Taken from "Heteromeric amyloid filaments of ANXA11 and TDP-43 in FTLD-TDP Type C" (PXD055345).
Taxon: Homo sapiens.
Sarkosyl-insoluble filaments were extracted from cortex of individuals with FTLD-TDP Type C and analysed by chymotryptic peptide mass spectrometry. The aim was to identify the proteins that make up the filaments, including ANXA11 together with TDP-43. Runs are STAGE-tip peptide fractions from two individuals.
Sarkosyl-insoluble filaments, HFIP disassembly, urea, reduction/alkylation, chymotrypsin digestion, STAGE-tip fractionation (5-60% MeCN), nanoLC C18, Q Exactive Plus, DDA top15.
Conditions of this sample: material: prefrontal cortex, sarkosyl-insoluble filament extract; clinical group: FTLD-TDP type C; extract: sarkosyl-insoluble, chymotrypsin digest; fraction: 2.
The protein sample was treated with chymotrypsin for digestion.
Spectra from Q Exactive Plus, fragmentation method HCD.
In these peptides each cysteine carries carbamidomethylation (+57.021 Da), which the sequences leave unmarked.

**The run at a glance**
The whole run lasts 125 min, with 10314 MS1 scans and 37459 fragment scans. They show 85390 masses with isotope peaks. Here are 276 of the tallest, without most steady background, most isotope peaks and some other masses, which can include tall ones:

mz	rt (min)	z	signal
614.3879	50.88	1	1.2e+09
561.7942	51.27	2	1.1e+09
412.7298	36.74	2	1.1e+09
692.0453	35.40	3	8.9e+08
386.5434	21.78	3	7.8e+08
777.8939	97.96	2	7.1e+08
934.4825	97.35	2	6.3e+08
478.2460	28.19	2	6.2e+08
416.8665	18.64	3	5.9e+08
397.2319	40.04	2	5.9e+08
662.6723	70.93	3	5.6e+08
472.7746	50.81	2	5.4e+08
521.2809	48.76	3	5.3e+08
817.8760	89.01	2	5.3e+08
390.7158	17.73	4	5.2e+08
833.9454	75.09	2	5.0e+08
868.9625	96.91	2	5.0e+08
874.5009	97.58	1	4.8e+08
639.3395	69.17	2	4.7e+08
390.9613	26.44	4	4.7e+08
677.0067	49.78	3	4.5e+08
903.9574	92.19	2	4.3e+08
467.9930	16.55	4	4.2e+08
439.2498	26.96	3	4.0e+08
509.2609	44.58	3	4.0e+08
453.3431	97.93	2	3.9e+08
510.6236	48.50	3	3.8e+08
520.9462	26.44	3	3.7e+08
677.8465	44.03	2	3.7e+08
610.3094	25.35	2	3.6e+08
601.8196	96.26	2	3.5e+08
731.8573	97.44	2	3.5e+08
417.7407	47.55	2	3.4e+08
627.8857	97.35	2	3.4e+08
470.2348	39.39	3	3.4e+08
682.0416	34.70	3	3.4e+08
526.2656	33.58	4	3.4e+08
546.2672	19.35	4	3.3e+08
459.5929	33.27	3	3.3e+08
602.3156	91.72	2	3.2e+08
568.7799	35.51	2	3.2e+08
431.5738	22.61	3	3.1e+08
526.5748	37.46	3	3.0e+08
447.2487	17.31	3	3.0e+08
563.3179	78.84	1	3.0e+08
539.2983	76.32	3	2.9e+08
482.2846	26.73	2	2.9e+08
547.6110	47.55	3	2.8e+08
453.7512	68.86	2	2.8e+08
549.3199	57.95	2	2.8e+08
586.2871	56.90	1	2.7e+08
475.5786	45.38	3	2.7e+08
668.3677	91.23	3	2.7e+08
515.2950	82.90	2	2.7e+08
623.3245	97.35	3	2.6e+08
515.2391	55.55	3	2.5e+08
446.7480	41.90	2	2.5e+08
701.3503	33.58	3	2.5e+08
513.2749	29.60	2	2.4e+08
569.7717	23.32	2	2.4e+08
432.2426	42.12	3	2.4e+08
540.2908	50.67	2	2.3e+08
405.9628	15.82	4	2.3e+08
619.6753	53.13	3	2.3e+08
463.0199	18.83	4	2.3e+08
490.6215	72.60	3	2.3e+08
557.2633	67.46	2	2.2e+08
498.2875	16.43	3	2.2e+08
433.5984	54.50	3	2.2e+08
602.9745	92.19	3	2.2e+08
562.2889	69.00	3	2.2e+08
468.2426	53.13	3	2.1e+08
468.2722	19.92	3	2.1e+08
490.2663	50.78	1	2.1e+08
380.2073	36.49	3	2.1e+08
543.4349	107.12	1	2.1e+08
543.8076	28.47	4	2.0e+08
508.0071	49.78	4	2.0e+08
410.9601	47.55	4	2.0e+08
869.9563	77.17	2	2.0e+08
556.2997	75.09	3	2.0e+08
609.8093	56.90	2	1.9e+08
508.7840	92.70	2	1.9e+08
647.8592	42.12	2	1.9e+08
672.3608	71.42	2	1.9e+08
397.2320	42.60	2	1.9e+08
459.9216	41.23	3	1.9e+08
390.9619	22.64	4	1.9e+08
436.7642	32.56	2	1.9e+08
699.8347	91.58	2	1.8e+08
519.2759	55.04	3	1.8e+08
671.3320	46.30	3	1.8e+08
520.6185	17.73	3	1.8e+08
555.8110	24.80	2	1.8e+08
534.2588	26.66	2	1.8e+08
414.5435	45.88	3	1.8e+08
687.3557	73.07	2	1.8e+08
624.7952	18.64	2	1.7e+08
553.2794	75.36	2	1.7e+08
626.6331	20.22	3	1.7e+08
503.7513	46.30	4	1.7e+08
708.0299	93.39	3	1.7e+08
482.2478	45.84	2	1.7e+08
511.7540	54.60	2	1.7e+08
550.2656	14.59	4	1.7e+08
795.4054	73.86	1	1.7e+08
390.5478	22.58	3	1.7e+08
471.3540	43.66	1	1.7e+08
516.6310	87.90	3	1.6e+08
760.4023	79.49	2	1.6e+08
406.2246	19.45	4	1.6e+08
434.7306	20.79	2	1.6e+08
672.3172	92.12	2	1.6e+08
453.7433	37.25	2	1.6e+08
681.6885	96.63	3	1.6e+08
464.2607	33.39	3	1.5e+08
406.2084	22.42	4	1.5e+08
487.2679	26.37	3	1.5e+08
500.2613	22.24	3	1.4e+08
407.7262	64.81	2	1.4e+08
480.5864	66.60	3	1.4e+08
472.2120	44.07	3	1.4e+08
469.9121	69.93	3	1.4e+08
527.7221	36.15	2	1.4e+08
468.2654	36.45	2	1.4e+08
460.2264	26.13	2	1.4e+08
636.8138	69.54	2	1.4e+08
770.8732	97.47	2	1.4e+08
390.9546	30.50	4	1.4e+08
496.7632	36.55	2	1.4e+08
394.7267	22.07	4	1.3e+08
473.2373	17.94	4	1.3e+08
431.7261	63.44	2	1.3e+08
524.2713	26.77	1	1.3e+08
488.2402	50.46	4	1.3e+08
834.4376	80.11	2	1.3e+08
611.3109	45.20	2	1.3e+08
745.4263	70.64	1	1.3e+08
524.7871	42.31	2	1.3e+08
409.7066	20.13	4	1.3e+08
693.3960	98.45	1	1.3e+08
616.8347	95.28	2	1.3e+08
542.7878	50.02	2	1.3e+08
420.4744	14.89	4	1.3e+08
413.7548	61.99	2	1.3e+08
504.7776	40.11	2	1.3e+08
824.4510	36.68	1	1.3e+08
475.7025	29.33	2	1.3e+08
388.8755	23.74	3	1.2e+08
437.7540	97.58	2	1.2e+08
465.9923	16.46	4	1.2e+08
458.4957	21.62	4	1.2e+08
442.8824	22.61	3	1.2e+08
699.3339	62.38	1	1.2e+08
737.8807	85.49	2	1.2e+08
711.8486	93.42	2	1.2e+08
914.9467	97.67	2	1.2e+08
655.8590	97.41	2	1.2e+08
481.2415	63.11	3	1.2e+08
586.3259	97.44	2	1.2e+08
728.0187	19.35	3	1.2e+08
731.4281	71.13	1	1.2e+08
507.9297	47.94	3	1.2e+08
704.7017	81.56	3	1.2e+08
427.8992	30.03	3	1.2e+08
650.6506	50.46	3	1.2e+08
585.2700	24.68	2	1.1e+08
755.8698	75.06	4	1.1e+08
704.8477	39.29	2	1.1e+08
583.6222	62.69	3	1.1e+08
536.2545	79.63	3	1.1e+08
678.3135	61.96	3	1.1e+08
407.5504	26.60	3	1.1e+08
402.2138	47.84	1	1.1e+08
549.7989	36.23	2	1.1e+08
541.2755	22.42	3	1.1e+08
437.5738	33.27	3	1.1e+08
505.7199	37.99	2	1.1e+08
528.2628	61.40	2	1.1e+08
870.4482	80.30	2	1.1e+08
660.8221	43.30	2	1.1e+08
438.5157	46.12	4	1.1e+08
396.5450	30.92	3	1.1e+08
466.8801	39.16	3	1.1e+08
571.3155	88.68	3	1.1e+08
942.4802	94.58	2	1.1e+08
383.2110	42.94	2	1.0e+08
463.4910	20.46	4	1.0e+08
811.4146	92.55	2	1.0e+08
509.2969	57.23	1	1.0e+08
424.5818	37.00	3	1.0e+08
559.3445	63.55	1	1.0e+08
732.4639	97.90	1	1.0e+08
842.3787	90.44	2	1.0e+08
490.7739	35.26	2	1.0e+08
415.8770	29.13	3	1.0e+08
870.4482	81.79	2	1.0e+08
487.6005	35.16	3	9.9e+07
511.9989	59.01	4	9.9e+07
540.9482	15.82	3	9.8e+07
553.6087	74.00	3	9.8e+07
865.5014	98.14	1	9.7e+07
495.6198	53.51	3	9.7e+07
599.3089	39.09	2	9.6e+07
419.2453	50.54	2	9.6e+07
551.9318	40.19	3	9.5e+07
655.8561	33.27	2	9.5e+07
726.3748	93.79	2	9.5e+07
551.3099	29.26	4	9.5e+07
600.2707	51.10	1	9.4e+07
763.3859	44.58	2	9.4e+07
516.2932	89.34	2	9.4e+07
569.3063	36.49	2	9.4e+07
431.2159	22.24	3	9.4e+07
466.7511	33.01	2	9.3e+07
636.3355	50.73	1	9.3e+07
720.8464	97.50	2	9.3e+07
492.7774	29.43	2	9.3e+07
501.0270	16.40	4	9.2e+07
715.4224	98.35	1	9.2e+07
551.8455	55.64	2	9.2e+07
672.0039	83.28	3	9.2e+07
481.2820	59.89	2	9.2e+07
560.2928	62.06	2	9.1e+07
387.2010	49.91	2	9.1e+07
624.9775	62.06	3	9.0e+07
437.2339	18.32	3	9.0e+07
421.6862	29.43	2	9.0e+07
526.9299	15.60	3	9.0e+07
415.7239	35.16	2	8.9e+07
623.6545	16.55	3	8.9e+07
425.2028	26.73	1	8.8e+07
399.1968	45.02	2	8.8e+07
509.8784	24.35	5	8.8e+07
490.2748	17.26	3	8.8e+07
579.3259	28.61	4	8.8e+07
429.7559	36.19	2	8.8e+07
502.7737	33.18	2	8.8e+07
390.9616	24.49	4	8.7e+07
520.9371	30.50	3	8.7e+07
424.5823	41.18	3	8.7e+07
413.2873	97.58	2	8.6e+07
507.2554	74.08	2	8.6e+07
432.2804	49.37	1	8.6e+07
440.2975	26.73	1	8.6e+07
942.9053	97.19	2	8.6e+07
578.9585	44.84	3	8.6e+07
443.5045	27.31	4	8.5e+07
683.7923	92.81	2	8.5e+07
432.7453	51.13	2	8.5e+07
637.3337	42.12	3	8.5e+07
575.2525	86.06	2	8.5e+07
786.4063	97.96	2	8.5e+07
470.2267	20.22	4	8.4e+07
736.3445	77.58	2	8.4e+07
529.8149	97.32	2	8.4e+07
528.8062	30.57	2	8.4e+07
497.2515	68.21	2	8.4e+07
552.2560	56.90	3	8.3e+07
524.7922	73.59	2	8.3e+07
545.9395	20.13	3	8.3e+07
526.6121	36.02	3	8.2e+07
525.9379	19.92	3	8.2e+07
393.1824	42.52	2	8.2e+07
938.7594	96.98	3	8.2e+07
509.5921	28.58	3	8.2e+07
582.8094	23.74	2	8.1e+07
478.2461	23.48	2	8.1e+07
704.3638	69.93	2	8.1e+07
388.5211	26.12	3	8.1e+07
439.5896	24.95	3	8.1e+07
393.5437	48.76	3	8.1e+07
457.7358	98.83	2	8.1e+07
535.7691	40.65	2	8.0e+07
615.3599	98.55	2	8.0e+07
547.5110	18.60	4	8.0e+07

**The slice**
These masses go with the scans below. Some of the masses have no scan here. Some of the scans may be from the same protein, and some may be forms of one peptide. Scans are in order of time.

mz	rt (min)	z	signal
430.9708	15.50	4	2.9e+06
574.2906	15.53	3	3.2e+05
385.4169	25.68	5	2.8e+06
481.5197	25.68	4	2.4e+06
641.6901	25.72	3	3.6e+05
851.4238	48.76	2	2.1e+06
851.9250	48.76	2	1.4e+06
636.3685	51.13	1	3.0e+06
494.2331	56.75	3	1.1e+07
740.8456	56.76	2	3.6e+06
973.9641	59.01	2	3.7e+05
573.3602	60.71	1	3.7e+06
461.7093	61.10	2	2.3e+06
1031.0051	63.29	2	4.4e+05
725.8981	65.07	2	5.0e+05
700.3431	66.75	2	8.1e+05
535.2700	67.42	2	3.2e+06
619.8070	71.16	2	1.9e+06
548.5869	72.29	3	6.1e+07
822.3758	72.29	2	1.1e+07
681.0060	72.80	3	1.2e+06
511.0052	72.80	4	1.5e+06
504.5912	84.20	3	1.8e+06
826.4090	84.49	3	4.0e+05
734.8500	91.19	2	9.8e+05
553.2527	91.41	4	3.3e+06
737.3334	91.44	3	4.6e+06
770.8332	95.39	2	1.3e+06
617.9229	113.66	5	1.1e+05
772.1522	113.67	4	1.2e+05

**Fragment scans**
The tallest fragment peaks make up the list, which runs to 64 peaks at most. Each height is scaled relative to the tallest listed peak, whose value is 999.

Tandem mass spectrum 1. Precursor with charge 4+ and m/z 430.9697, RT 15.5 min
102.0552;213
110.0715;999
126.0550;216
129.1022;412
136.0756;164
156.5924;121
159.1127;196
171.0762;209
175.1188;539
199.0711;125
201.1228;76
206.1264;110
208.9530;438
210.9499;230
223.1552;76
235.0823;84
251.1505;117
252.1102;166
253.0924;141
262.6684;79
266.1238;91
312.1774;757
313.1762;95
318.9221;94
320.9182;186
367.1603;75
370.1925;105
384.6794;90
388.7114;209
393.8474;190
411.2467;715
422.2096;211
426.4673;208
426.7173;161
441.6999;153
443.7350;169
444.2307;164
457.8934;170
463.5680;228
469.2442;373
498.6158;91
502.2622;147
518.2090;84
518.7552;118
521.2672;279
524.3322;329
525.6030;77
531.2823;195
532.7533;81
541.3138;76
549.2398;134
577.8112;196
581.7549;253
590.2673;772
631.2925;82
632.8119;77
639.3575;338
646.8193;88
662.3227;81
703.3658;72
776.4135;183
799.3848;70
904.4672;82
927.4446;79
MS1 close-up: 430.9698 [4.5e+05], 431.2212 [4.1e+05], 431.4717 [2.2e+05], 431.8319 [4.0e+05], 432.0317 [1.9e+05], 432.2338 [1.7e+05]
Peak assignments: 102.06 -> a1+; 110.07 -> immonium H; 156.59 -> y2++; 175.12 -> y1+; 199.07 -> b2-H2O+; 206.13 -> y3++; 223.16 -> internal-HI-CO; 251.15 -> internal-HI; 252.11 -> internal-NH; 253.09 -> internal-HD; 262.67 -> y4++; 266.12 -> internal-HQ; 312.18 -> y2+; 388.71 -> y6++; 411.25 -> y3+; 426.47 -> parent-H2O++++; 426.72 -> parent-NH3++++; 443.74 -> y7-H2O++; 444.23 -> y7-NH3++; 469.24 -> y11+++; 502.26 -> y12+++; 518.21 -> internal-HQHD; 521.27 -> y8++; 524.33 -> y4+; 531.28 -> y13+++; 532.75 -> b9-H2O++; 549.24 -> b5-H2O+; 577.81 -> y9++; 590.27 -> b10-H2O++; 639.36 -> y5+; 662.32 -> b6-H2O+; 703.37 -> y11++; 776.41 -> y6+; 799.38 -> b7-H2O+; 904.47 -> y7+; 927.44 -> b8-H2O+
Likeliest peptide: ESVNHIHQHDIVHR 99%
From: Calcium/calmodulin-dependent protein kinase type II subunit gamma (CAMK2G, Q13555)

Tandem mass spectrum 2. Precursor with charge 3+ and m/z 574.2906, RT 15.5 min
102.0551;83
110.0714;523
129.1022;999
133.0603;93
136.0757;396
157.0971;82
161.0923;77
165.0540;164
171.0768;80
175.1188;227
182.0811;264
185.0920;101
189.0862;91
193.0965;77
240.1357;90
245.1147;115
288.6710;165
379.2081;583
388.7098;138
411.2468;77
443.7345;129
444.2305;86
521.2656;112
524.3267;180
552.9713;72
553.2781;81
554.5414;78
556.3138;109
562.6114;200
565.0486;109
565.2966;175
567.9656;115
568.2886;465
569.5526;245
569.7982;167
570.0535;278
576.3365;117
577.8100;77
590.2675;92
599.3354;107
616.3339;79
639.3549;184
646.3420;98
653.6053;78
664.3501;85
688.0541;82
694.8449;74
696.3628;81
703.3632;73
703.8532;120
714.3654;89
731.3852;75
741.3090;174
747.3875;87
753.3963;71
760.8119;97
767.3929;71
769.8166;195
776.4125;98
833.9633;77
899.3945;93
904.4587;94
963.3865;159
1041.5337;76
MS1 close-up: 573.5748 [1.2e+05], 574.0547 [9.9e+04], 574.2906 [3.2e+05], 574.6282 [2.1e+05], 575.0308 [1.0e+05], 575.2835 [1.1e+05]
Same neutral mass as scan 1, in a different charge state and at about the same time. Shared peaks include scan 1's y4+, y5+, y6+, y6++, y7+, y8++, y9++ and y11++.
Peak assignments: 102.06 -> a1+; 110.07 -> immonium H; 175.12 -> y1+; 189.09 -> a2+; 379.21 -> internal-IHQ; 388.71 -> y6++; 411.25 -> y3+; 443.73 -> y7-H2O++; 444.23 -> y7-NH3++; 521.27 -> y8++; 524.33 -> y4+; 568.29 -> parent-H2O+++; 577.81 -> y9++; 590.27 -> b10-H2O++; 639.35 -> y5+; 646.34 -> y10++; 694.84 -> y11-NH3++; 703.36 -> y11++; 776.41 -> y6+; 904.46 -> y7+; 1041.53 -> y8+
Likeliest peptide: ESVNHIHQHDIVHR 99%
From: Calcium/calmodulin-dependent protein kinase type II subunit gamma (CAMK2G, Q13555)

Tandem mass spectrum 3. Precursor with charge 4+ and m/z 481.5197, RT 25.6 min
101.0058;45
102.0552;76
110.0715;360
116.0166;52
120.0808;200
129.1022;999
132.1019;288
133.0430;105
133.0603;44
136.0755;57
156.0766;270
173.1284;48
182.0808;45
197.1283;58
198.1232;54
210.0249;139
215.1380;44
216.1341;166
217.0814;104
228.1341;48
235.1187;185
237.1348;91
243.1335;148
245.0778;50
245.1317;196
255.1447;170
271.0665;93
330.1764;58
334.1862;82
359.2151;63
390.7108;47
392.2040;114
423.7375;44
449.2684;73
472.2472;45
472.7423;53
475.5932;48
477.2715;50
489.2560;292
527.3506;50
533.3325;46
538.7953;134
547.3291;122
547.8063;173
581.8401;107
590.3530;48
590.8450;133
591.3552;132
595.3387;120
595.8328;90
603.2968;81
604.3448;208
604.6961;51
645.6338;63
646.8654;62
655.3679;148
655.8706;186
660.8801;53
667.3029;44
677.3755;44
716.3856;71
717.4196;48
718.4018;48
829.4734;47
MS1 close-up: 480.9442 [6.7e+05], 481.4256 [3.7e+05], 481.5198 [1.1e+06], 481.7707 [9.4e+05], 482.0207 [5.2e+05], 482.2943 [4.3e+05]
Peak assignments: 110.07 -> immonium H; 156.08 -> y1+; 198.12 -> b2-H2O+; 216.13 -> b2+; 237.13 -> y2-H2O+; 245.13 -> y4++; 255.14 -> y2+; 330.18 -> b3+; 334.19 -> internal-PHV; 392.20 -> y3+; 489.26 -> y4+; 538.80 -> b10-H2O++; 547.81 -> b10++; 595.34 -> b11-H2O++; 595.83 -> b11-NH3++; 603.30 -> y5+; 604.34 -> b11++; 660.88 -> b12++; 716.39 -> y6+; 829.47 -> y7+
Likeliest peptide: SKNSKPIHTTILNPHVH 99%
From: Calcium/calmodulin-dependent protein kinase type II subunit gamma (CAMK2G, Q13555)

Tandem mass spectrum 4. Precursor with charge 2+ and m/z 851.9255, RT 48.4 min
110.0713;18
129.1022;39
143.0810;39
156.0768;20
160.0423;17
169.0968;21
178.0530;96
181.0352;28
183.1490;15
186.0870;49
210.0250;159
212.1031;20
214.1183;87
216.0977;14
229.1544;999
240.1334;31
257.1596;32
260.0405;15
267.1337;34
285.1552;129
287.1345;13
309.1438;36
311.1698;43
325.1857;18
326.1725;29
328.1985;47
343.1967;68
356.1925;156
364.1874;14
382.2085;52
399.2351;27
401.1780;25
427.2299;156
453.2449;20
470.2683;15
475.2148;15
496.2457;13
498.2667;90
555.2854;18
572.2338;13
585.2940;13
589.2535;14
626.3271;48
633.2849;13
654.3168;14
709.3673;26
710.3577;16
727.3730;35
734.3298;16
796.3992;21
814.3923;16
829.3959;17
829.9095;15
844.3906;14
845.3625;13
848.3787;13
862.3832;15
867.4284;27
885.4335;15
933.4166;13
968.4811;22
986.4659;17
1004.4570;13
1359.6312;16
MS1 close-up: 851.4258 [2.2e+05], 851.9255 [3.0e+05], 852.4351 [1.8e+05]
Peak assignments: 143.08 -> b2+; 186.09 -> internal-NA; 212.10 -> internal-NP; 214.12 -> b3+; 216.10 -> internal-TN; 229.15 -> y2+; 257.16 -> a4+; 285.16 -> b4+; 287.13 -> internal-TNA; 325.19 -> y3-H2O+; 326.17 -> y3-NH3+; 328.20 -> a5+; 343.20 -> y3+; 356.19 -> b5+; 399.24 -> a6+; 401.18 -> internal-TNAN; 427.23 -> b6+; 470.27 -> a7+; 498.27 -> b7+; 626.33 -> b8+; 709.37 -> b9-H2O+; 727.37 -> b9+; 796.40 -> b10-H2O+; 867.43 -> b11-H2O+; 885.43 -> b11+; 968.48 -> b12-H2O+
Likeliest peptide: AAAAAAAQTSATSTNANPL with an M+1 precursor 99%
From: CUGBP Elav-like family member 2 (CELF2, O95319)

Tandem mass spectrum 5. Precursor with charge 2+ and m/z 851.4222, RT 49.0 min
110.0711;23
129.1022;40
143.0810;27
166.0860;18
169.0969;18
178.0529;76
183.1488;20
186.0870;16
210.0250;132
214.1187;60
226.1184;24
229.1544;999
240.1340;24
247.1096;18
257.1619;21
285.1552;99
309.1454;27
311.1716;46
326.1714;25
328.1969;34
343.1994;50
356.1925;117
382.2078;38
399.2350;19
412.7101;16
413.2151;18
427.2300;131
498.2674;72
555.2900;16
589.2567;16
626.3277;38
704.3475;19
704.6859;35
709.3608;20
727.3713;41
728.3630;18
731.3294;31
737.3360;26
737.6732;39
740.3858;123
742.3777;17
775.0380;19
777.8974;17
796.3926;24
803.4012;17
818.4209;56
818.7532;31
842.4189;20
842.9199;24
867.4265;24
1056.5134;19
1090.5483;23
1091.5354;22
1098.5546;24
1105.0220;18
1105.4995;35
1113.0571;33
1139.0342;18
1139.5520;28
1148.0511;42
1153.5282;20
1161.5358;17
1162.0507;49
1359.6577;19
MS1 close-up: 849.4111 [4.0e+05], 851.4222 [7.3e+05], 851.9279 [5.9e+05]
Peak assignments: 143.08 -> b2+; 186.09 -> internal-NA; 214.12 -> b3+; 229.15 -> y2+; 257.16 -> a4+; 285.16 -> b4+; 326.17 -> y3-NH3+; 328.20 -> a5+; 343.20 -> y3+; 356.19 -> b5+; 399.24 -> a6+; 427.23 -> b6+; 498.27 -> b7+; 626.33 -> b8+; 709.36 -> b9-H2O+; 727.37 -> b9+; 796.39 -> b10-H2O+; 842.42 -> parent-H2O++; 842.92 -> parent-NH3++; 867.43 -> b11-H2O+; 1359.66 -> b16+
Likeliest peptide: AAAAAAAQTSATSTNANPL 99%
From: CUGBP Elav-like family member 2 (CELF2, O95319)

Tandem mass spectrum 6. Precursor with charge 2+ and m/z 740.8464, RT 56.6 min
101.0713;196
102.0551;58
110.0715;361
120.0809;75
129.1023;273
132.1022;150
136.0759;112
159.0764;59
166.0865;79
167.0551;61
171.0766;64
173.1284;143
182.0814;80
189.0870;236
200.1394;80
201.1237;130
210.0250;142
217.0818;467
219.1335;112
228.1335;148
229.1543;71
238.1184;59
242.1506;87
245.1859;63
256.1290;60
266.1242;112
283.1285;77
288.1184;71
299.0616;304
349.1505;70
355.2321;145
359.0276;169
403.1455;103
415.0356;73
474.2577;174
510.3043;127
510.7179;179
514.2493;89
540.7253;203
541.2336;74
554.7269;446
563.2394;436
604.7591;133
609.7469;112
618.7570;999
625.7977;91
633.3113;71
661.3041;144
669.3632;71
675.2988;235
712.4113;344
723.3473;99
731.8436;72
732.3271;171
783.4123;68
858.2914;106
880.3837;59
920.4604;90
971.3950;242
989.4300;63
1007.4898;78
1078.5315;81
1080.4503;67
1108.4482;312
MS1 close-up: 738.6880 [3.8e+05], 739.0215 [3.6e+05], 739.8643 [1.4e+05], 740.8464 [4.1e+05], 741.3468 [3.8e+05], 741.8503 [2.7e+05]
Peak assignments: 101.07 -> immonium Q; 102.06 -> immonium E; 110.07 -> immonium H; 132.10 -> y1+; 159.08 -> internal-AS; 189.09 -> a2+; 217.08 -> b2+; 242.15 -> internal-QI; 245.19 -> y2+; 266.12 -> internal-HQ; 288.12 -> b3+; 355.23 -> y3-H2O+; 403.15 -> b4+; 510.30 -> y4+; 554.73 -> b10++; 609.75 -> b11-H2O++; 618.76 -> b11++; 675.30 -> b12++; 731.84 -> parent-H2O++; 732.33 -> parent-NH3++; 783.41 -> y6+; 971.40 -> b9+; 1078.53 -> y9+; 1080.45 -> a10+; 1108.45 -> b10+
Likeliest peptide: SEADASHCIHQIL 99%
From: Calcium/calmodulin-dependent protein kinase type II subunit gamma (CAMK2G, Q13555)

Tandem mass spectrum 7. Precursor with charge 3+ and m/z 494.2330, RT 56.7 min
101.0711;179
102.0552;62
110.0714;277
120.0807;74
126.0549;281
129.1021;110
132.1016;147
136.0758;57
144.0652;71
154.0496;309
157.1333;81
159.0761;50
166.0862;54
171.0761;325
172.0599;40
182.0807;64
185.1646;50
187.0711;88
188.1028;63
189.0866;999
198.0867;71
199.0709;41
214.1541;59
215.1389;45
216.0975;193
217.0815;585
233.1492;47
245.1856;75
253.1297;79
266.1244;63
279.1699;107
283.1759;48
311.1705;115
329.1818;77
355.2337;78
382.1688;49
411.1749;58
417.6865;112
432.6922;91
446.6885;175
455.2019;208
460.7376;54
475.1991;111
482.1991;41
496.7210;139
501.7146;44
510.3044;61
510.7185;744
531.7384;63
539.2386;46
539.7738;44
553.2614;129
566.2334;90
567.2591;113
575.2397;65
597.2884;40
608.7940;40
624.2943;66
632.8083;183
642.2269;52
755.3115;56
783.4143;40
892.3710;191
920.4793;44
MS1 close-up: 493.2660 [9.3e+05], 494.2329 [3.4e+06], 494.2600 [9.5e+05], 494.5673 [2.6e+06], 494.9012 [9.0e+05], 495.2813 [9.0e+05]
The same neutral mass as scan 6, at another charge and at about the same time. Shared peaks include that scan's b2+, y1+, y2+, y4+ and y6+.
Peak assignments: 101.07 -> immonium Q; 102.06 -> immonium E; 110.07 -> immonium H; 132.10 -> y1+; 189.09 -> a2+; 199.07 -> b2-H2O+; 217.08 -> b2+; 245.19 -> y2+; 355.23 -> y3-H2O+; 460.74 -> y7++; 510.30 -> y4+; 539.24 -> internal-CIHQ; 539.77 -> y9++; 597.29 -> y10++; 624.29 -> y11-NH3++; 632.81 -> y11++; 783.41 -> y6+; 920.48 -> y7+
Likeliest peptide: SEADASHCIHQIL 98%
From: Calcium/calmodulin-dependent protein kinase type II subunit gamma (CAMK2G, Q13555)

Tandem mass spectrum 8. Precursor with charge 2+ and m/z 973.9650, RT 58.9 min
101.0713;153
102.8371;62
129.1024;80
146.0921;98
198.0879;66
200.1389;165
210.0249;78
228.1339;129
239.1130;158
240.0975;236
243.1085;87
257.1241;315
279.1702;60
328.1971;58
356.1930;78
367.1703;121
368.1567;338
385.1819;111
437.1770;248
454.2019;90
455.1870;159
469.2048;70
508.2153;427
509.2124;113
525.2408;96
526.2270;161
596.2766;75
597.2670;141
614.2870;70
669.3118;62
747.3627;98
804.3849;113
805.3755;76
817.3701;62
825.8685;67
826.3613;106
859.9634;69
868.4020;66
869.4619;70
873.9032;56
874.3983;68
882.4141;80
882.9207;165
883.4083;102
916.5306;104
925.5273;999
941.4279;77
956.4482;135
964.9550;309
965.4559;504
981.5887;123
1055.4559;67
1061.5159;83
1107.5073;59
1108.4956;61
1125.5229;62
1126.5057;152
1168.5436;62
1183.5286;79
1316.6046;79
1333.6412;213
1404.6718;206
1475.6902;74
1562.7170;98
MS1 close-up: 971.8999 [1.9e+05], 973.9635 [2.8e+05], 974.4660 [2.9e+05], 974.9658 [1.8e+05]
Peak assignments: 101.07 -> a1+; 200.14 -> internal-NL-CO; 228.13 -> internal-NL; 239.11 -> b2-H2O+; 240.10 -> b2-NH3+; 243.11 -> internal-GAN; 257.12 -> b2+; 279.17 -> y2+; 356.19 -> internal-GANL; 367.17 -> b3-H2O+; 368.16 -> b3-NH3+; 385.18 -> b3+; 454.20 -> b4-H2O+; 455.19 -> b4-NH3+; 469.20 -> internal-PEGAN; 525.24 -> b5-H2O+; 526.23 -> b5-NH3+; 596.28 -> b6-H2O+; 597.27 -> b6-NH3+; 614.29 -> b6+; 747.36 -> y7+; 804.38 -> y8+; 825.87 -> b17-H2O++; 826.36 -> b17-NH3++; 882.41 -> b18-H2O++; 882.92 -> b18-NH3++; 964.96 -> parent-H2O++; 965.46 -> parent-NH3++; 1061.52 -> y10+; 1125.52 -> b11-H2O+; 1126.51 -> b11-NH3+; 1183.53 -> b12-NH3+; 1316.60 -> y13-NH3+; 1333.64 -> y13+; 1404.67 -> y14+; 1475.69 -> y15+; 1562.72 -> y16+
Likeliest peptide: QQQSAAGSQKEGPEGANLF 99%
From: CUGBP Elav-like family member 2 (CELF2, O95319)

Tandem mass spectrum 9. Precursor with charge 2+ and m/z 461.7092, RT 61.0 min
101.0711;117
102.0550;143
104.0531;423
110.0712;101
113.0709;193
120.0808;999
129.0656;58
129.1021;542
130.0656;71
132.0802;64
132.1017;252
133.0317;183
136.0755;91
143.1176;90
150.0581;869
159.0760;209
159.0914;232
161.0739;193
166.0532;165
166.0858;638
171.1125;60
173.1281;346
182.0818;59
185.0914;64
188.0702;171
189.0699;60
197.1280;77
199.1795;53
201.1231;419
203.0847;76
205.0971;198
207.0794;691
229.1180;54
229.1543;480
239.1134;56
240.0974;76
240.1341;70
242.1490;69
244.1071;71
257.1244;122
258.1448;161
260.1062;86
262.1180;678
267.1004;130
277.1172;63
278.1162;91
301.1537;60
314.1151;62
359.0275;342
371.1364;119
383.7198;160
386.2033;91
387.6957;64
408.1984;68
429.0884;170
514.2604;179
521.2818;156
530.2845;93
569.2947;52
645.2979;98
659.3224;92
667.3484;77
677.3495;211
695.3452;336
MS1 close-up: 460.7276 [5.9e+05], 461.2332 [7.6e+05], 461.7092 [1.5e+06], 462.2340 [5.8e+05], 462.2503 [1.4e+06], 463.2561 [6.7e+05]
Peak assignments: 101.07 -> immonium Q; 104.05 -> immonium M; 150.06 -> y1+; 189.07 -> y2-H2O+; 207.08 -> y2+; 240.13 -> b3-H2O+; 258.14 -> b3+; 260.11 -> y3-H2O+; 278.12 -> y3+; 386.20 -> b4+; 514.26 -> b5+; 645.30 -> b6+
Likeliest peptide: SGIQQMAGM 99%
From: CUGBP Elav-like family member 2 (CELF2, O95319)

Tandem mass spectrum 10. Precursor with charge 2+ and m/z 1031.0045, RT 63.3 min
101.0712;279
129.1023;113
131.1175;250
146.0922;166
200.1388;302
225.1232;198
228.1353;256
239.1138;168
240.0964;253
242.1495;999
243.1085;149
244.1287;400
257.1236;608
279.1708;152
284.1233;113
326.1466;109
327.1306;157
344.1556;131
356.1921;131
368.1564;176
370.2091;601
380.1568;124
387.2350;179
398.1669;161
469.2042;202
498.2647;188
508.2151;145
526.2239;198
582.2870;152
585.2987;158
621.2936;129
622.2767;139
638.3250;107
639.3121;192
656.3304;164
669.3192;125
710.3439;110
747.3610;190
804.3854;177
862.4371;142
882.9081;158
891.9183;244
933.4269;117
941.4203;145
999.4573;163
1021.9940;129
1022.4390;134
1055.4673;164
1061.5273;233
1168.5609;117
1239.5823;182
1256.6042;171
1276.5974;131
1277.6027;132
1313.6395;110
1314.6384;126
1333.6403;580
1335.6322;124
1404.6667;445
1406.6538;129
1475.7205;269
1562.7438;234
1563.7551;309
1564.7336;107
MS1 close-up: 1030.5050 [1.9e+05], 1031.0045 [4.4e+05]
Peak assignments: 101.07 -> immonium Q; 200.14 -> internal-NL-CO; 225.12 -> b2-NH3+; 228.14 -> internal-NL; 242.15 -> b2+; 243.11 -> internal-GAN; 257.12 -> internal-QQ; 279.17 -> y2+; 284.12 -> internal-EGP; 326.15 -> internal-QQS-H2O; 344.16 -> internal-QQS; 356.19 -> internal-GANL; 370.21 -> b3+; 469.20 -> internal-PEGAN; 498.26 -> b4+; 582.29 -> internal-PEGANL; 585.30 -> b5+; 638.33 -> b6-H2O+; 639.31 -> b6-NH3+; 656.33 -> b6+; 710.34 -> b7-NH3+; 747.36 -> y7+; 804.39 -> y8+; 882.91 -> b18-NH3++; 933.43 -> y9+; 1021.99 -> parent-NH3++; 1061.53 -> y10+; 1239.58 -> b12-NH3+; 1256.60 -> b12+; 1276.60 -> y12+; 1277.60 -> y12+ isotope; 1313.64 -> b13+; 1314.64 -> b13+ isotope; 1333.64 -> y13+; 1404.67 -> y14+; 1475.72 -> y15+; 1562.74 -> y16+; 1563.76 -> y16+ isotope
Likeliest peptide: LQQQSAAGSQKEGPEGANLF with an M+1 precursor 99%
From: CUGBP Elav-like family member 2 (CELF2, O95319)

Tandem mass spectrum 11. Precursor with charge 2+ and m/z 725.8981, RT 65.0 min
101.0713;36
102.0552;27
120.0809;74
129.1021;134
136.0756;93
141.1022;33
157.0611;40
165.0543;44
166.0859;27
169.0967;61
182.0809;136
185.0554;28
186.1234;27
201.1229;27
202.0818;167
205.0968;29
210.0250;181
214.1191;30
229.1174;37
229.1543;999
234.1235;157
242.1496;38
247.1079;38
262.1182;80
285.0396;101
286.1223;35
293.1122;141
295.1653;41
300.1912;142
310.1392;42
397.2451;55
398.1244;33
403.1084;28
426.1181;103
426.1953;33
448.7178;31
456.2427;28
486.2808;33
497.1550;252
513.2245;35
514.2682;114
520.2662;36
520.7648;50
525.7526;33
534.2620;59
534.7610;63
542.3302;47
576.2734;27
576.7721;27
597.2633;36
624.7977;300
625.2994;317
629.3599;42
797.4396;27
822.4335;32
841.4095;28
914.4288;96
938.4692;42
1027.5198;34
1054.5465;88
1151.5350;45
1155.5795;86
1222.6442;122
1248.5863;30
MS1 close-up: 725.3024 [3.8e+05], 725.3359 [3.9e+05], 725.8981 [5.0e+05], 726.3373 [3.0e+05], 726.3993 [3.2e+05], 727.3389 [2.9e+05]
Peak assignments: 101.07 -> immonium Q; 102.06 -> immonium E; 229.15 -> y2+; 300.19 -> y3+; 397.25 -> y4+; 426.20 -> internal-PAQE; 542.33 -> b5+; 629.36 -> b6+; 797.44 -> b8+; 822.43 -> y8+; 1054.55 -> b10+; 1222.64 -> b12+
Likeliest peptide: KNSLVSPAQEPAPL 90%
From: Calcium/calmodulin-dependent protein kinase type II subunit gamma (CAMK2G, Q13555)

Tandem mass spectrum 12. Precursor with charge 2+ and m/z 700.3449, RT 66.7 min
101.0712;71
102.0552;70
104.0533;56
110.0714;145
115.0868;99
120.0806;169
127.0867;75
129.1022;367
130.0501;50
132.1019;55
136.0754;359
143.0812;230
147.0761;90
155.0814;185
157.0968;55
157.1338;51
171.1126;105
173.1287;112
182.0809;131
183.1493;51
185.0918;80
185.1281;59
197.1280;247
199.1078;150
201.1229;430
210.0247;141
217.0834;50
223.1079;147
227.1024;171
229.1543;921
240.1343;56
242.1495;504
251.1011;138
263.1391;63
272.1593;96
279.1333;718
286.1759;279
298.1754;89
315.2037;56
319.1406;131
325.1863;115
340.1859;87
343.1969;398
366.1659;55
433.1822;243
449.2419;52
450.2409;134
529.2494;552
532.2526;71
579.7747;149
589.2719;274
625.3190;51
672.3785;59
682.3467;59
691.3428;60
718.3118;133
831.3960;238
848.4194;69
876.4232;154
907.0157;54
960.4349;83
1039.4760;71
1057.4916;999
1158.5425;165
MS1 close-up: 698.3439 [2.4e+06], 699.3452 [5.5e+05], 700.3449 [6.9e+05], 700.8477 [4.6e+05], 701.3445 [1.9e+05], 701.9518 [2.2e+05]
Peak assignments: 102.06 -> immonium E; 110.07 -> immonium H; 115.09 -> a2+; 129.10 -> internal-GV-CO; 136.08 -> immonium Y; 143.08 -> b2+; 157.10 -> internal-GV; 171.11 -> internal-AV; 173.13 -> internal-VT-CO; 182.08 -> y1+; 199.11 -> internal-TP; 201.12 -> internal-VT; 227.10 -> internal-PE; 242.15 -> b3+; 272.16 -> internal-AVT; 298.18 -> internal-VTP; 315.20 -> a4+; 319.14 -> y2+; 325.19 -> b4-H2O+; 340.19 -> internal-PEL; 343.20 -> b4+; 433.18 -> y4+; 529.25 -> y10++; 532.25 -> y5+; 579.77 -> y11++; 589.27 -> y6+; 625.32 -> internal-PELEGV; 691.34 -> parent-H2O++; 718.31 -> y7+; 831.40 -> y8+; 960.43 -> y9+; 1039.48 -> y10-H2O+; 1057.49 -> y10+; 1158.54 -> y11+
Likeliest peptide: AAVTPELEGVGGHY 99%
From: Polyprenol dehydrogenase (DHRSX, Q8N5I4)

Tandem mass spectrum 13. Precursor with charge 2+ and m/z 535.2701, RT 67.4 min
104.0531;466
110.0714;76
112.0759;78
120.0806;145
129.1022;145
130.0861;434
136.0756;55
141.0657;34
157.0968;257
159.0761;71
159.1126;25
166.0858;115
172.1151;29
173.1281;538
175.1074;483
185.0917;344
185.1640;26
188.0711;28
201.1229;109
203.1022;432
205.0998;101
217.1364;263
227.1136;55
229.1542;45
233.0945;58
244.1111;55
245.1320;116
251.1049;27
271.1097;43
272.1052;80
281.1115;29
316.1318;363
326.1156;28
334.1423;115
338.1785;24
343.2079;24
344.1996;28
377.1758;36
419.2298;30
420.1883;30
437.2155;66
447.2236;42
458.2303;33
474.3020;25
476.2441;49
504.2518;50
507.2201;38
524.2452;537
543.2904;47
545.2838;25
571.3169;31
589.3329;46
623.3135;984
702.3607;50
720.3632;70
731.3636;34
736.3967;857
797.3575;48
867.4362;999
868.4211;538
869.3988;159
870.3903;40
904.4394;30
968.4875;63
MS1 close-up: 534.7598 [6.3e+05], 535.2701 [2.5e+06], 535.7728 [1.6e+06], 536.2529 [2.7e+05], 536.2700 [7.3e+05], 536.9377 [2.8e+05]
Peak assignments: 104.05 -> immonium M; 120.08 -> immonium F; 166.09 -> y1+; 175.11 -> a2+; 185.09 -> b2-H2O+; 203.10 -> b2+; 205.10 -> internal-TM-CO; 217.14 -> internal-ML-CO; 233.09 -> internal-TM; 245.13 -> internal-ML; 281.11 -> y2+; 316.13 -> b3-H2O+; 334.14 -> b3+; 343.21 -> internal-VSR; 344.20 -> internal-MLV; 419.23 -> a4+; 420.19 -> y3-NH3+; 437.22 -> y3+; 447.22 -> b4+; 507.22 -> y4-NH3+; 524.25 -> y4+; 623.31 -> y5+; 736.40 -> y6+; 867.44 -> y7+; 968.49 -> y8+
Likeliest peptide: TTMLVSRN(deam)F 99%
From: Calcium/calmodulin-dependent protein kinase type II subunit gamma (CAMK2G, Q13555)

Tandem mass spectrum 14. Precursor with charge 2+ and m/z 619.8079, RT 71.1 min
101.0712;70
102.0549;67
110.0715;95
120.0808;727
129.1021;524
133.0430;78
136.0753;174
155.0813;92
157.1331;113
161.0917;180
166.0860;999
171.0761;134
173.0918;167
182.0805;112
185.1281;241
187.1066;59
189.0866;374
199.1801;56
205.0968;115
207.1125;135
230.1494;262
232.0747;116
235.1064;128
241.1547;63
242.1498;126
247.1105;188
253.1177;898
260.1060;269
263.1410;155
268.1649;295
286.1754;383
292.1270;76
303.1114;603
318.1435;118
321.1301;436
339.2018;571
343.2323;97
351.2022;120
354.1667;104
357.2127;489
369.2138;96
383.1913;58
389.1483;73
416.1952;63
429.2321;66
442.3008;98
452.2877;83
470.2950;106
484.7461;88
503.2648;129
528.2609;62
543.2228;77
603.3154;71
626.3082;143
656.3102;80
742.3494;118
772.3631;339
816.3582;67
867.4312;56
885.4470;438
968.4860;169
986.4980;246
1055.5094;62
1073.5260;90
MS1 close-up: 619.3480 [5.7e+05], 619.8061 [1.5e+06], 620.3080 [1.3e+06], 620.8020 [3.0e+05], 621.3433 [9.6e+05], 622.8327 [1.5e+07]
Peak assignments: 120.08 -> immonium F; 133.04 -> immonium C(cam); 166.09 -> y1+; 230.15 -> b2+; 235.11 -> y2-H2O+; 253.12 -> y2+; 268.16 -> internal-PGL; 343.23 -> b3+; 354.17 -> y3+; 369.21 -> internal-PGLT; 383.19 -> internal-DPGL; 389.15 -> internal-ICD; 484.75 -> b9-H2O++; 503.26 -> b4+; 528.26 -> b10-H2O++; 603.32 -> y6-H2O+; 772.36 -> b7+; 867.43 -> b8-H2O+; 885.45 -> b8+; 968.49 -> b9-H2O+; 986.50 -> b9+; 1055.51 -> b10-H2O+; 1073.53 -> b10+
Likeliest peptide: TKICDPGLTSF 99%
From: Calcium/calmodulin-dependent protein kinase type II subunit gamma (CAMK2G, Q13555)

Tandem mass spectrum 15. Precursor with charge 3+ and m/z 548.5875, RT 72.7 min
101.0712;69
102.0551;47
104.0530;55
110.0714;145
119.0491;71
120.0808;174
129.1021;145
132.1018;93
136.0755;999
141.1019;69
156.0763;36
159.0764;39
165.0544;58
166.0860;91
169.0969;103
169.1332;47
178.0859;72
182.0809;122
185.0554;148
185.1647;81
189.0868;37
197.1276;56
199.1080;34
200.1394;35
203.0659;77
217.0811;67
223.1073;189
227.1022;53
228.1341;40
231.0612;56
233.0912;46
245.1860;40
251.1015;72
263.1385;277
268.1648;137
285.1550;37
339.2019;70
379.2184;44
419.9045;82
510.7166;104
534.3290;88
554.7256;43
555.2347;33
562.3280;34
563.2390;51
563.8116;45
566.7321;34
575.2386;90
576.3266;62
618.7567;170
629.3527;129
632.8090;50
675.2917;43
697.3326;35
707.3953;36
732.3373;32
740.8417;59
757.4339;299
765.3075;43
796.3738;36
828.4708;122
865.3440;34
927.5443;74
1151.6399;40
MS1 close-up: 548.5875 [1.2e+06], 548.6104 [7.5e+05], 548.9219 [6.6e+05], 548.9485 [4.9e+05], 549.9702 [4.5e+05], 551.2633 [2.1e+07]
Relative to scan 7, this peptide measures about 163.06 Da heavier. Recurring here: scan 7's y1+, y2+ and y11++.
Peak assignments: 101.07 -> immonium Q; 102.06 -> immonium E; 110.07 -> immonium H; 132.10 -> y1+; 136.08 -> immonium Y; 223.11 -> a2+; 233.09 -> b2-H2O+; 245.19 -> y2+; 251.10 -> b2+; 632.81 -> y11++; 697.33 -> y12++; 732.34 -> y13-NH3++; 740.84 -> y13++
Likeliest peptide: YSEADASHCIHQIL 90%
From: Calcium/calmodulin-dependent protein kinase type II subunit gamma (CAMK2G, Q13555)

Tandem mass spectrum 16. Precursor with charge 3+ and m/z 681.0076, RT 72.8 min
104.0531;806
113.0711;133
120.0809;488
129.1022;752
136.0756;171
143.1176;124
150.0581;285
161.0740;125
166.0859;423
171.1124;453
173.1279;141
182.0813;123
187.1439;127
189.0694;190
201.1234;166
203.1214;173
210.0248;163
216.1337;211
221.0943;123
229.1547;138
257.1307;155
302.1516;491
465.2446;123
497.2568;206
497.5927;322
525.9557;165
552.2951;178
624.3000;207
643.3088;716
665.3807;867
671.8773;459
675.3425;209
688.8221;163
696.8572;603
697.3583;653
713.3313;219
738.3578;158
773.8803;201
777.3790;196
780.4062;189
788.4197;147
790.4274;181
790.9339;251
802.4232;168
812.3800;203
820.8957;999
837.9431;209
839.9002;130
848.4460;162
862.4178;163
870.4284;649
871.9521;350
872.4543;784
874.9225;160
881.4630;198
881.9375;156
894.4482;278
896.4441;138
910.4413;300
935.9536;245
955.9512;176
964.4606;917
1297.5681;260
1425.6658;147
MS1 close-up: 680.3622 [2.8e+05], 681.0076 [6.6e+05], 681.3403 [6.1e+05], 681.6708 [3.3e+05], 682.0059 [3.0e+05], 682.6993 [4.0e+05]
Peak assignments: 104.05 -> immonium M; 120.08 -> immonium F; 143.12 -> a2+; 161.07 -> internal-GM-CO; 166.09 -> y1+; 171.11 -> b2+; 189.07 -> internal-GM; 216.13 -> internal-SK; 302.15 -> b3+; 552.30 -> y4+; 624.30 -> y15+++; 643.31 -> y16+++; 665.38 -> y5+; 688.82 -> b12++; 713.33 -> y11++; 777.38 -> y12++; 780.41 -> y6+; 812.38 -> y13-NH3++; 820.90 -> y13++; 870.43 -> y14++; 894.45 -> y7+; 935.95 -> y15++; 955.95 -> y16-NH3++; 964.46 -> y16++; 1297.57 -> y10+; 1425.67 -> y11+
Likeliest peptide: IGMVSKKCNENDIRVMF 99%
From: CUGBP Elav-like family member 2 (CELF2, O95319)

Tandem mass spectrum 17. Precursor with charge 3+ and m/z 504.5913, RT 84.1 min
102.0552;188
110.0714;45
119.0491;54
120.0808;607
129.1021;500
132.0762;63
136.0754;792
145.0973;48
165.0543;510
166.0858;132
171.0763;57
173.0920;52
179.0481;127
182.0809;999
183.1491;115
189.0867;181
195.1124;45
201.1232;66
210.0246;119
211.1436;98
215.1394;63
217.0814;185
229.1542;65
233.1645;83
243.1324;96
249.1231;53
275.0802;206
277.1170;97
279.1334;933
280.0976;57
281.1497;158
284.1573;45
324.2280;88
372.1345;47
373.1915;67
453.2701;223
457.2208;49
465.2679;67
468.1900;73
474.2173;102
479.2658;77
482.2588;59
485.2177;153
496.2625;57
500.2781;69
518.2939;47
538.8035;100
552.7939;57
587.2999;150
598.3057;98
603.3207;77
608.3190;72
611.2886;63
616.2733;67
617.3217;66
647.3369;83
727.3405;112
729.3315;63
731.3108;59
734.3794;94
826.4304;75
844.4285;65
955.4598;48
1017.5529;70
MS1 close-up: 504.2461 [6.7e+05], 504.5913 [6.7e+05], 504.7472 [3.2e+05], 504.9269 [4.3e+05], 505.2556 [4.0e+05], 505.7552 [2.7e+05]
Peak assignments: 102.06 -> immonium E; 120.08 -> immonium F; 136.08 -> immonium Y; 173.09 -> b3++; 182.08 -> y1+; 189.09 -> a2+; 215.14 -> internal-EL-CO; 217.08 -> b2+; 243.13 -> internal-EL; 249.12 -> internal-FE-CO; 277.12 -> internal-FE; 279.13 -> y2+; 474.22 -> b4+; 479.27 -> b8++; 518.29 -> internal-KELF; 552.79 -> b9++; 587.30 -> b5+; 608.32 -> b10-H2O++; 617.32 -> b10++; 826.43 -> b7-H2O+; 844.43 -> b7+
Likeliest peptide: SEKELKELFEPY 99%
From: CUGBP Elav-like family member 2 (CELF2, O95319)

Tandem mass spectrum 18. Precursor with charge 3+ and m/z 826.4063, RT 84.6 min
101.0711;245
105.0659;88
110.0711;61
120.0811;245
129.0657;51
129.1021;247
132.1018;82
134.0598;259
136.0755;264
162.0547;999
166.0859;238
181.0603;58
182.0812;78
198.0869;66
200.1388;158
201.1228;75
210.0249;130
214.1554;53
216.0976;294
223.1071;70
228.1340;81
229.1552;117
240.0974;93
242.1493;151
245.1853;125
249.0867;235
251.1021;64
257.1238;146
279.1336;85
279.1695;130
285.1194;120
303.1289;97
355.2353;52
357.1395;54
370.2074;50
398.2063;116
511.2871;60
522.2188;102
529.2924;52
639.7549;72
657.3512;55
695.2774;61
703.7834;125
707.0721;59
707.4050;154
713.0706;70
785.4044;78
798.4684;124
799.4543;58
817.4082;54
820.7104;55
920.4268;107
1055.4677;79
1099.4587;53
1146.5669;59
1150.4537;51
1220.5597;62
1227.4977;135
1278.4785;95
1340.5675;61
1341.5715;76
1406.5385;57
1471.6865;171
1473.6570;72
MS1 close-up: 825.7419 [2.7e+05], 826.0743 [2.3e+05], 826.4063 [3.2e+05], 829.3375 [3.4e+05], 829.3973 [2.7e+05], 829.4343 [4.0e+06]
Peak assignments: 101.07 -> immonium Q; 120.08 -> immonium F; 166.09 -> y1+; 198.09 -> b2-H2O+; 216.10 -> b2+; 279.17 -> y2+; 285.12 -> b3-H2O+; 303.13 -> b3+; 355.24 -> internal-LLQ; 370.21 -> internal-LQQ; 398.21 -> b4-H2O+; 511.29 -> b5-H2O+; 529.29 -> b5+; 657.35 -> b6+; 785.40 -> b7+; 1146.57 -> b23-H2O++
Likeliest peptide: SQSLLQQQSAAGSQKEGPEGANLF with an M+2 precursor 35% / SQSLLQQQSAAGSQKEGPEGAN(deam)LF with an M+1 precursor 35% / SQSLLQQQSAAGSQ(deam)KEGPEGANLF with an M+1 precursor 10% / SQSLLQQQ(deam)SAAGSQKEGPEGANLF with an M+1 precursor 10%
From: CUGBP Elav-like family member 2 (CELF2, O95319)

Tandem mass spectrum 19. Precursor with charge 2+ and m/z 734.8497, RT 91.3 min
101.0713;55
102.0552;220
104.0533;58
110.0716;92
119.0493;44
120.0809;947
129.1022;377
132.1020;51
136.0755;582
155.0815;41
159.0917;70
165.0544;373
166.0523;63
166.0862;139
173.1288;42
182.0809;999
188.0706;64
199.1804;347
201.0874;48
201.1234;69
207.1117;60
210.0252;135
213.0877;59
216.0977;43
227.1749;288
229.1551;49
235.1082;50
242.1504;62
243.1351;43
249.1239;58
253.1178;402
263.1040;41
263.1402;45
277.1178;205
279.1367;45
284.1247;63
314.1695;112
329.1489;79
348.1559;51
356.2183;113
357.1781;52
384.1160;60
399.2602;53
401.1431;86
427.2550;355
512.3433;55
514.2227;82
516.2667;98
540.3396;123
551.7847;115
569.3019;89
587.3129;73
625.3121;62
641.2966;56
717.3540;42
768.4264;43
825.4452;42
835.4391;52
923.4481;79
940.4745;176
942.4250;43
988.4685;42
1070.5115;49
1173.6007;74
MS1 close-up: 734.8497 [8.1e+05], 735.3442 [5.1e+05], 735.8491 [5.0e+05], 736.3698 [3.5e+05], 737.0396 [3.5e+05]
Peak assignments: 102.06 -> immonium E; 120.08 -> immonium F; 136.08 -> immonium Y; 182.08 -> y1+; 199.18 -> a2+; 201.09 -> internal-EA; 227.17 -> b2+; 235.11 -> y2-H2O+; 243.14 -> internal-IE; 249.12 -> internal-FE-CO; 253.12 -> y2+; 263.10 -> internal-DF; 277.12 -> internal-FE; 314.17 -> internal-IEA; 348.16 -> internal-FEA; 356.22 -> b3+; 399.26 -> a4+; 401.14 -> internal-NNGD; 427.26 -> b4+; 512.34 -> a5+; 540.34 -> b5+; 768.43 -> b7+; 825.45 -> b8+; 923.45 -> b9-NH3+; 940.47 -> b9+; 1070.51 -> b10-NH3+
Likeliest peptide: LIEAINNGDFEAY 99%
From: Calcium/calmodulin-dependent protein kinase type II subunit gamma (CAMK2G, Q13555) (or a close relative)

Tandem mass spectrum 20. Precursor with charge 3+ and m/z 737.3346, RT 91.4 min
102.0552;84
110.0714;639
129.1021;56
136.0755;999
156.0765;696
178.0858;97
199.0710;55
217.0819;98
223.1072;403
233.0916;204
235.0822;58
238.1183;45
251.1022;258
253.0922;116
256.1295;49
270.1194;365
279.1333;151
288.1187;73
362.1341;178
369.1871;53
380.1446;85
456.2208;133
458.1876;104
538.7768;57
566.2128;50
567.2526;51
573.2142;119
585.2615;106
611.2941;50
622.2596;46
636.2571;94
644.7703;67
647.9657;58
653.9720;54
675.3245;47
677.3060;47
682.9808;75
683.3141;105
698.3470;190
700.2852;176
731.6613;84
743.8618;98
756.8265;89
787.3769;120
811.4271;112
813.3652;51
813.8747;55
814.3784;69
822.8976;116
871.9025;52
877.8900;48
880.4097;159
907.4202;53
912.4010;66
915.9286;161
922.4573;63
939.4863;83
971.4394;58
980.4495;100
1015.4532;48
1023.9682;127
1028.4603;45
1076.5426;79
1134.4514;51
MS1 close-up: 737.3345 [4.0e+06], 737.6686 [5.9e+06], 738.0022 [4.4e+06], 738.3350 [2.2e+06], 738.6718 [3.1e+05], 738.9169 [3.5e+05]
Compared with scan 15, the neutral mass is about 566.24 Da heavier. Shared peaks include scan 15's b2+. Moved by the same mass, divided by the ion's charge: scan 15's y1+ to 698.35 (y6+ here), y2+ to 811.43 (y7+ here), y11++ to 915.93 (y16++ here), y12++ to 980.45 (y17++ here), y13++ to 1023.97 (y18++ here).
Peak assignments: 102.06 -> immonium E; 110.07 -> immonium H; 136.08 -> immonium Y; 156.08 -> y1+; 199.07 -> internal-SE-H2O; 217.08 -> internal-SE; 223.11 -> a2+; 233.09 -> b2-H2O+; 251.10 -> b2+; 253.09 -> y2-NH3+; 270.12 -> y2+; 288.12 -> internal-SEA; 362.13 -> b3-H2O+; 369.19 -> y3+; 380.14 -> b3+; 456.22 -> y4+; 538.78 -> y9++; 566.21 -> b5+; 567.25 -> y5-H2O+; 585.26 -> y5+; 636.26 -> b11++; 653.97 -> y17+++; 682.98 -> y18+++; 683.31 -> y18+++ isotope; 698.35 -> y6+; 700.29 -> b12++; 731.66 -> parent-NH3+++; 743.86 -> y12++; 756.83 -> b13++; 787.38 -> y13++; 811.43 -> y7+; 813.37 -> b14++; 814.38 -> y14-NH3++; 822.90 -> y14++; 871.90 -> y15-NH3++; 877.89 -> b15++; 880.41 -> y15++; 907.42 -> y16-NH3++; 912.40 -> b16-H2O++; 915.93 -> y16++; 922.46 -> y8-NH3+; 939.49 -> y8+; 971.44 -> y17-H2O++; 980.45 -> y17++; 1015.45 -> y18-NH3++; 1023.97 -> y18++; 1076.54 -> y9+; 1134.45 -> b10+
Likeliest peptide: YSEADASHCIHQILESVNH 99%
From: Calcium/calmodulin-dependent protein kinase type II subunit gamma (CAMK2G, Q13555)

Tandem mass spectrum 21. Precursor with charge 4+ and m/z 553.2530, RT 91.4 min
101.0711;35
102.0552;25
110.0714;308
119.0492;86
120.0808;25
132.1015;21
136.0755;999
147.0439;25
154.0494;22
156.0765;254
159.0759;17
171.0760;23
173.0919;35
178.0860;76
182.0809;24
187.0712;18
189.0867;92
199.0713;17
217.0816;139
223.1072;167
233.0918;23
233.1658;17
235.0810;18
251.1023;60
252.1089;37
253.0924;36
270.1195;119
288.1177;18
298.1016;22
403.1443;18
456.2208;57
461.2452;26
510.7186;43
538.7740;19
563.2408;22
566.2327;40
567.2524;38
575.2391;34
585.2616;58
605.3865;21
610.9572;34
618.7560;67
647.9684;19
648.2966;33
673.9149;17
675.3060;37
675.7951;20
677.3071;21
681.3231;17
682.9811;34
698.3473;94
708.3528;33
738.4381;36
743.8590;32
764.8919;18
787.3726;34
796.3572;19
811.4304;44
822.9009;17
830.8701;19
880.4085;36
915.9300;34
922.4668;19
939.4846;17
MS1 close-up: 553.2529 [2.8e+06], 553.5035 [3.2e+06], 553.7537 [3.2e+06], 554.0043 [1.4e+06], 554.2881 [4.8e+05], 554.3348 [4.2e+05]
Same neutral mass as scan 20, in a different charge state and at about the same time. Recurring here: scan 20's y8+, y9++, y12++, y13++, y14++, y15++, y16++ and y18+++.
Peak assignments: 101.07 -> immonium Q; 102.06 -> immonium E; 110.07 -> immonium H; 136.08 -> immonium Y; 156.08 -> y1+; 159.08 -> internal-AS; 187.07 -> internal-AD; 189.09 -> internal-SE-CO; 199.07 -> internal-SE-H2O; 217.08 -> internal-SE; 223.11 -> a2+; 233.09 -> b2-H2O+; 251.10 -> b2+; 252.11 -> y2-H2O+; 253.09 -> y2-NH3+; 270.12 -> y2+; 288.12 -> internal-SEA; 403.14 -> internal-SEAD; 456.22 -> y4+; 461.25 -> y8-H2O++; 538.77 -> y9++; 567.25 -> y5-H2O+; 585.26 -> y5+; 610.96 -> y16+++; 681.32 -> y6-NH3+; 682.98 -> y18+++; 698.35 -> y6+; 743.86 -> y12++; 787.37 -> y13++; 811.43 -> y7+; 822.90 -> y14++; 880.41 -> y15++; 915.93 -> y16++; 922.47 -> y8-NH3+; 939.48 -> y8+
Likeliest peptide: YSEADASHCIHQILESVNH 99%
From: Calcium/calmodulin-dependent protein kinase type II subunit gamma (CAMK2G, Q13555)

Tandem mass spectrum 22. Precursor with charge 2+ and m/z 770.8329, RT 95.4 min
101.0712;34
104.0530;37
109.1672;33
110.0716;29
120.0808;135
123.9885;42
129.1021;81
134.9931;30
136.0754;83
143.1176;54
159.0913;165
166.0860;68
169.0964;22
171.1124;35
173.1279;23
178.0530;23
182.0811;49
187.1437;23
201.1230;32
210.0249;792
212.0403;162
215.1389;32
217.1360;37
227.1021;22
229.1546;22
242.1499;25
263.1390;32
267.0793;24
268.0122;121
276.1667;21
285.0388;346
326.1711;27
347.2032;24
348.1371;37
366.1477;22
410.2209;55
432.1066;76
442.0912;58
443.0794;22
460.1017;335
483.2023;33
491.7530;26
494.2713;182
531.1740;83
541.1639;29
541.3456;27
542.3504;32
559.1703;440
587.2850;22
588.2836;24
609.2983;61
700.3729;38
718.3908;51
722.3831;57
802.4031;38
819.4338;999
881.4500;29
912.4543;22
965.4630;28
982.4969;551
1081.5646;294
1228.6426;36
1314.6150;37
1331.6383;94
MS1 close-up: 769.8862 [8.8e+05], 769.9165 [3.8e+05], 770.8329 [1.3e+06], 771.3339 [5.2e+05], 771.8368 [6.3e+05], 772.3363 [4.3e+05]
Peak assignments: none
Likeliest peptide: unassigned

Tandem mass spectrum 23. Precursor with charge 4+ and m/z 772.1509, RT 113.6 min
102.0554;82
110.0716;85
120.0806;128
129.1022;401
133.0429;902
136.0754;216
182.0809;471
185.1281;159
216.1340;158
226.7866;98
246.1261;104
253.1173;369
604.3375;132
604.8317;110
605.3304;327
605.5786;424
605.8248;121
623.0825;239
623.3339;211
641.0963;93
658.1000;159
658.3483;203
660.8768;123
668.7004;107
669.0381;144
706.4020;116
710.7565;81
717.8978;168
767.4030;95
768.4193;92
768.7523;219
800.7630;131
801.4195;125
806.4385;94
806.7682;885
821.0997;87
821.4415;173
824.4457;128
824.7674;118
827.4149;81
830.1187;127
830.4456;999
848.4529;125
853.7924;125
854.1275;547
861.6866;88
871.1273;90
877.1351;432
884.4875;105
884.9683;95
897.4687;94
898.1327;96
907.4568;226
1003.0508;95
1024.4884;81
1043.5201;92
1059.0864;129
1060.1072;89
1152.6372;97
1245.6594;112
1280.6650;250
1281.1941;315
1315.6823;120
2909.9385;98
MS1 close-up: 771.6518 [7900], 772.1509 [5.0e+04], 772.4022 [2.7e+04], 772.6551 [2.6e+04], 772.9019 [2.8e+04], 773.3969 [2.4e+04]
Compared with scan 3, the neutral mass is about 1162.52 Da heavier. The peaks in common include scan 3's b2+, b11++ and b12++.
Peak assignments: 102.06 -> immonium E; 110.07 -> immonium H; 133.04 -> immonium C(cam); 136.08 -> immonium Y; 182.08 -> y1+; 185.13 -> internal-IA; 216.13 -> b2+; 253.12 -> y2+; 604.34 -> b11++; 660.88 -> b12++; 668.70 -> b18+++; 669.04 -> b18+++ isotope; 706.40 -> b19+++; 717.90 -> b13++; 768.42 -> b21+++; 768.75 -> b21+++ isotope; 806.77 -> b22+++; 830.45 -> b23+++; 854.13 -> b24+++; 884.49 -> b16++; 907.46 -> b25+++; 1059.09 -> b19++; 1280.67 -> b24++
Likeliest peptide: SKNSKPIHTTILNPHVHVIGEDAACIAY 99%
From: Calcium/calmodulin-dependent protein kinase type II subunit gamma (CAMK2G, Q13555)

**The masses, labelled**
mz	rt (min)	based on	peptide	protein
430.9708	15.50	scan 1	ESVNHIHQHDIVHR	CAMK2G
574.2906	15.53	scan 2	ESVNHIHQHDIVHR	CAMK2G
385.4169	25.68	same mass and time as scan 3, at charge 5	SKNSKPIHTTILNPHVH	CAMK2G
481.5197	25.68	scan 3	SKNSKPIHTTILNPHVH	CAMK2G
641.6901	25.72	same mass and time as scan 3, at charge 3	SKNSKPIHTTILNPHVH	CAMK2G
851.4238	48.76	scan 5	AAAAAAAQTSATSTNANPL	CELF2
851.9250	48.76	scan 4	AAAAAAAQTSATSTNANPL with an M+1 precursor	CELF2
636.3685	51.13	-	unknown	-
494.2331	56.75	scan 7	SEADASHCIHQIL	CAMK2G
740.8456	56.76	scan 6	SEADASHCIHQIL	CAMK2G
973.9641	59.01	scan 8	QQQSAAGSQKEGPEGANLF	CELF2
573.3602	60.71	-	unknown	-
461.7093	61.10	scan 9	SGIQQMAGM	CELF2
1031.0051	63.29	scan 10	LQQQSAAGSQKEGPEGANLF with an M+1 precursor	CELF2
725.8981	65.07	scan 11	KNSLVSPAQEPAPL	CAMK2G
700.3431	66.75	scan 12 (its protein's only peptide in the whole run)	AAVTPELEGVGGHY	DHRSX (rests on one peptide)
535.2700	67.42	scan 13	TTMLVSRN(deam)F	CAMK2G
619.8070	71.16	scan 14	TKICDPGLTSF	CAMK2G
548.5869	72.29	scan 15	YSEADASHCIHQIL	CAMK2G
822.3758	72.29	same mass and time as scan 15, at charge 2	YSEADASHCIHQIL	CAMK2G
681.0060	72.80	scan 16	IGMVSKKCNENDIRVMF	CELF2
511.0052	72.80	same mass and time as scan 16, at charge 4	IGMVSKKCNENDIRVMF	CELF2
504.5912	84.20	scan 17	SEKELKELFEPY	CELF2
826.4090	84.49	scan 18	SQSLLQQQSAAGSQKEGPEGANLF with an M+2 precursor (uncertain)	CELF2
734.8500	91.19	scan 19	LIEAINNGDFEAY	CAMK2G (or a close relative)
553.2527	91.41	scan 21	YSEADASHCIHQILESVNH	CAMK2G
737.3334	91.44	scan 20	YSEADASHCIHQILESVNH	CAMK2G
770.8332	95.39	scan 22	unknown	-
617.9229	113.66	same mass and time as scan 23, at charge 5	SKNSKPIHTTILNPHVHVIGEDAACIAY	CAMK2G
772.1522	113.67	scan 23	SKNSKPIHTTILNPHVHVIGEDAACIAY	CAMK2G

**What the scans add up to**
- Scans 1, 2, 3, 6, 7, 11, 13, 14, 15, 19, 20, 21 and 23: 10 peptides of Calcium/calmodulin-dependent protein kinase type II subunit gamma (CAMK2G, Q13555). These scans cover residues 108-135, 306-314, 347-360, 437-460 and 484-511 of its 558 residues. 1 of the peptides could also come from a close relative.
- Scans 4, 5, 8, 9, 10, 16, 17 and 18: 7 peptides of CUGBP Elav-like family member 2 (CELF2, O95319). These scans cover residues 52-63, 136-152, 267-275, 287-305 and 403-426 of its 508 residues.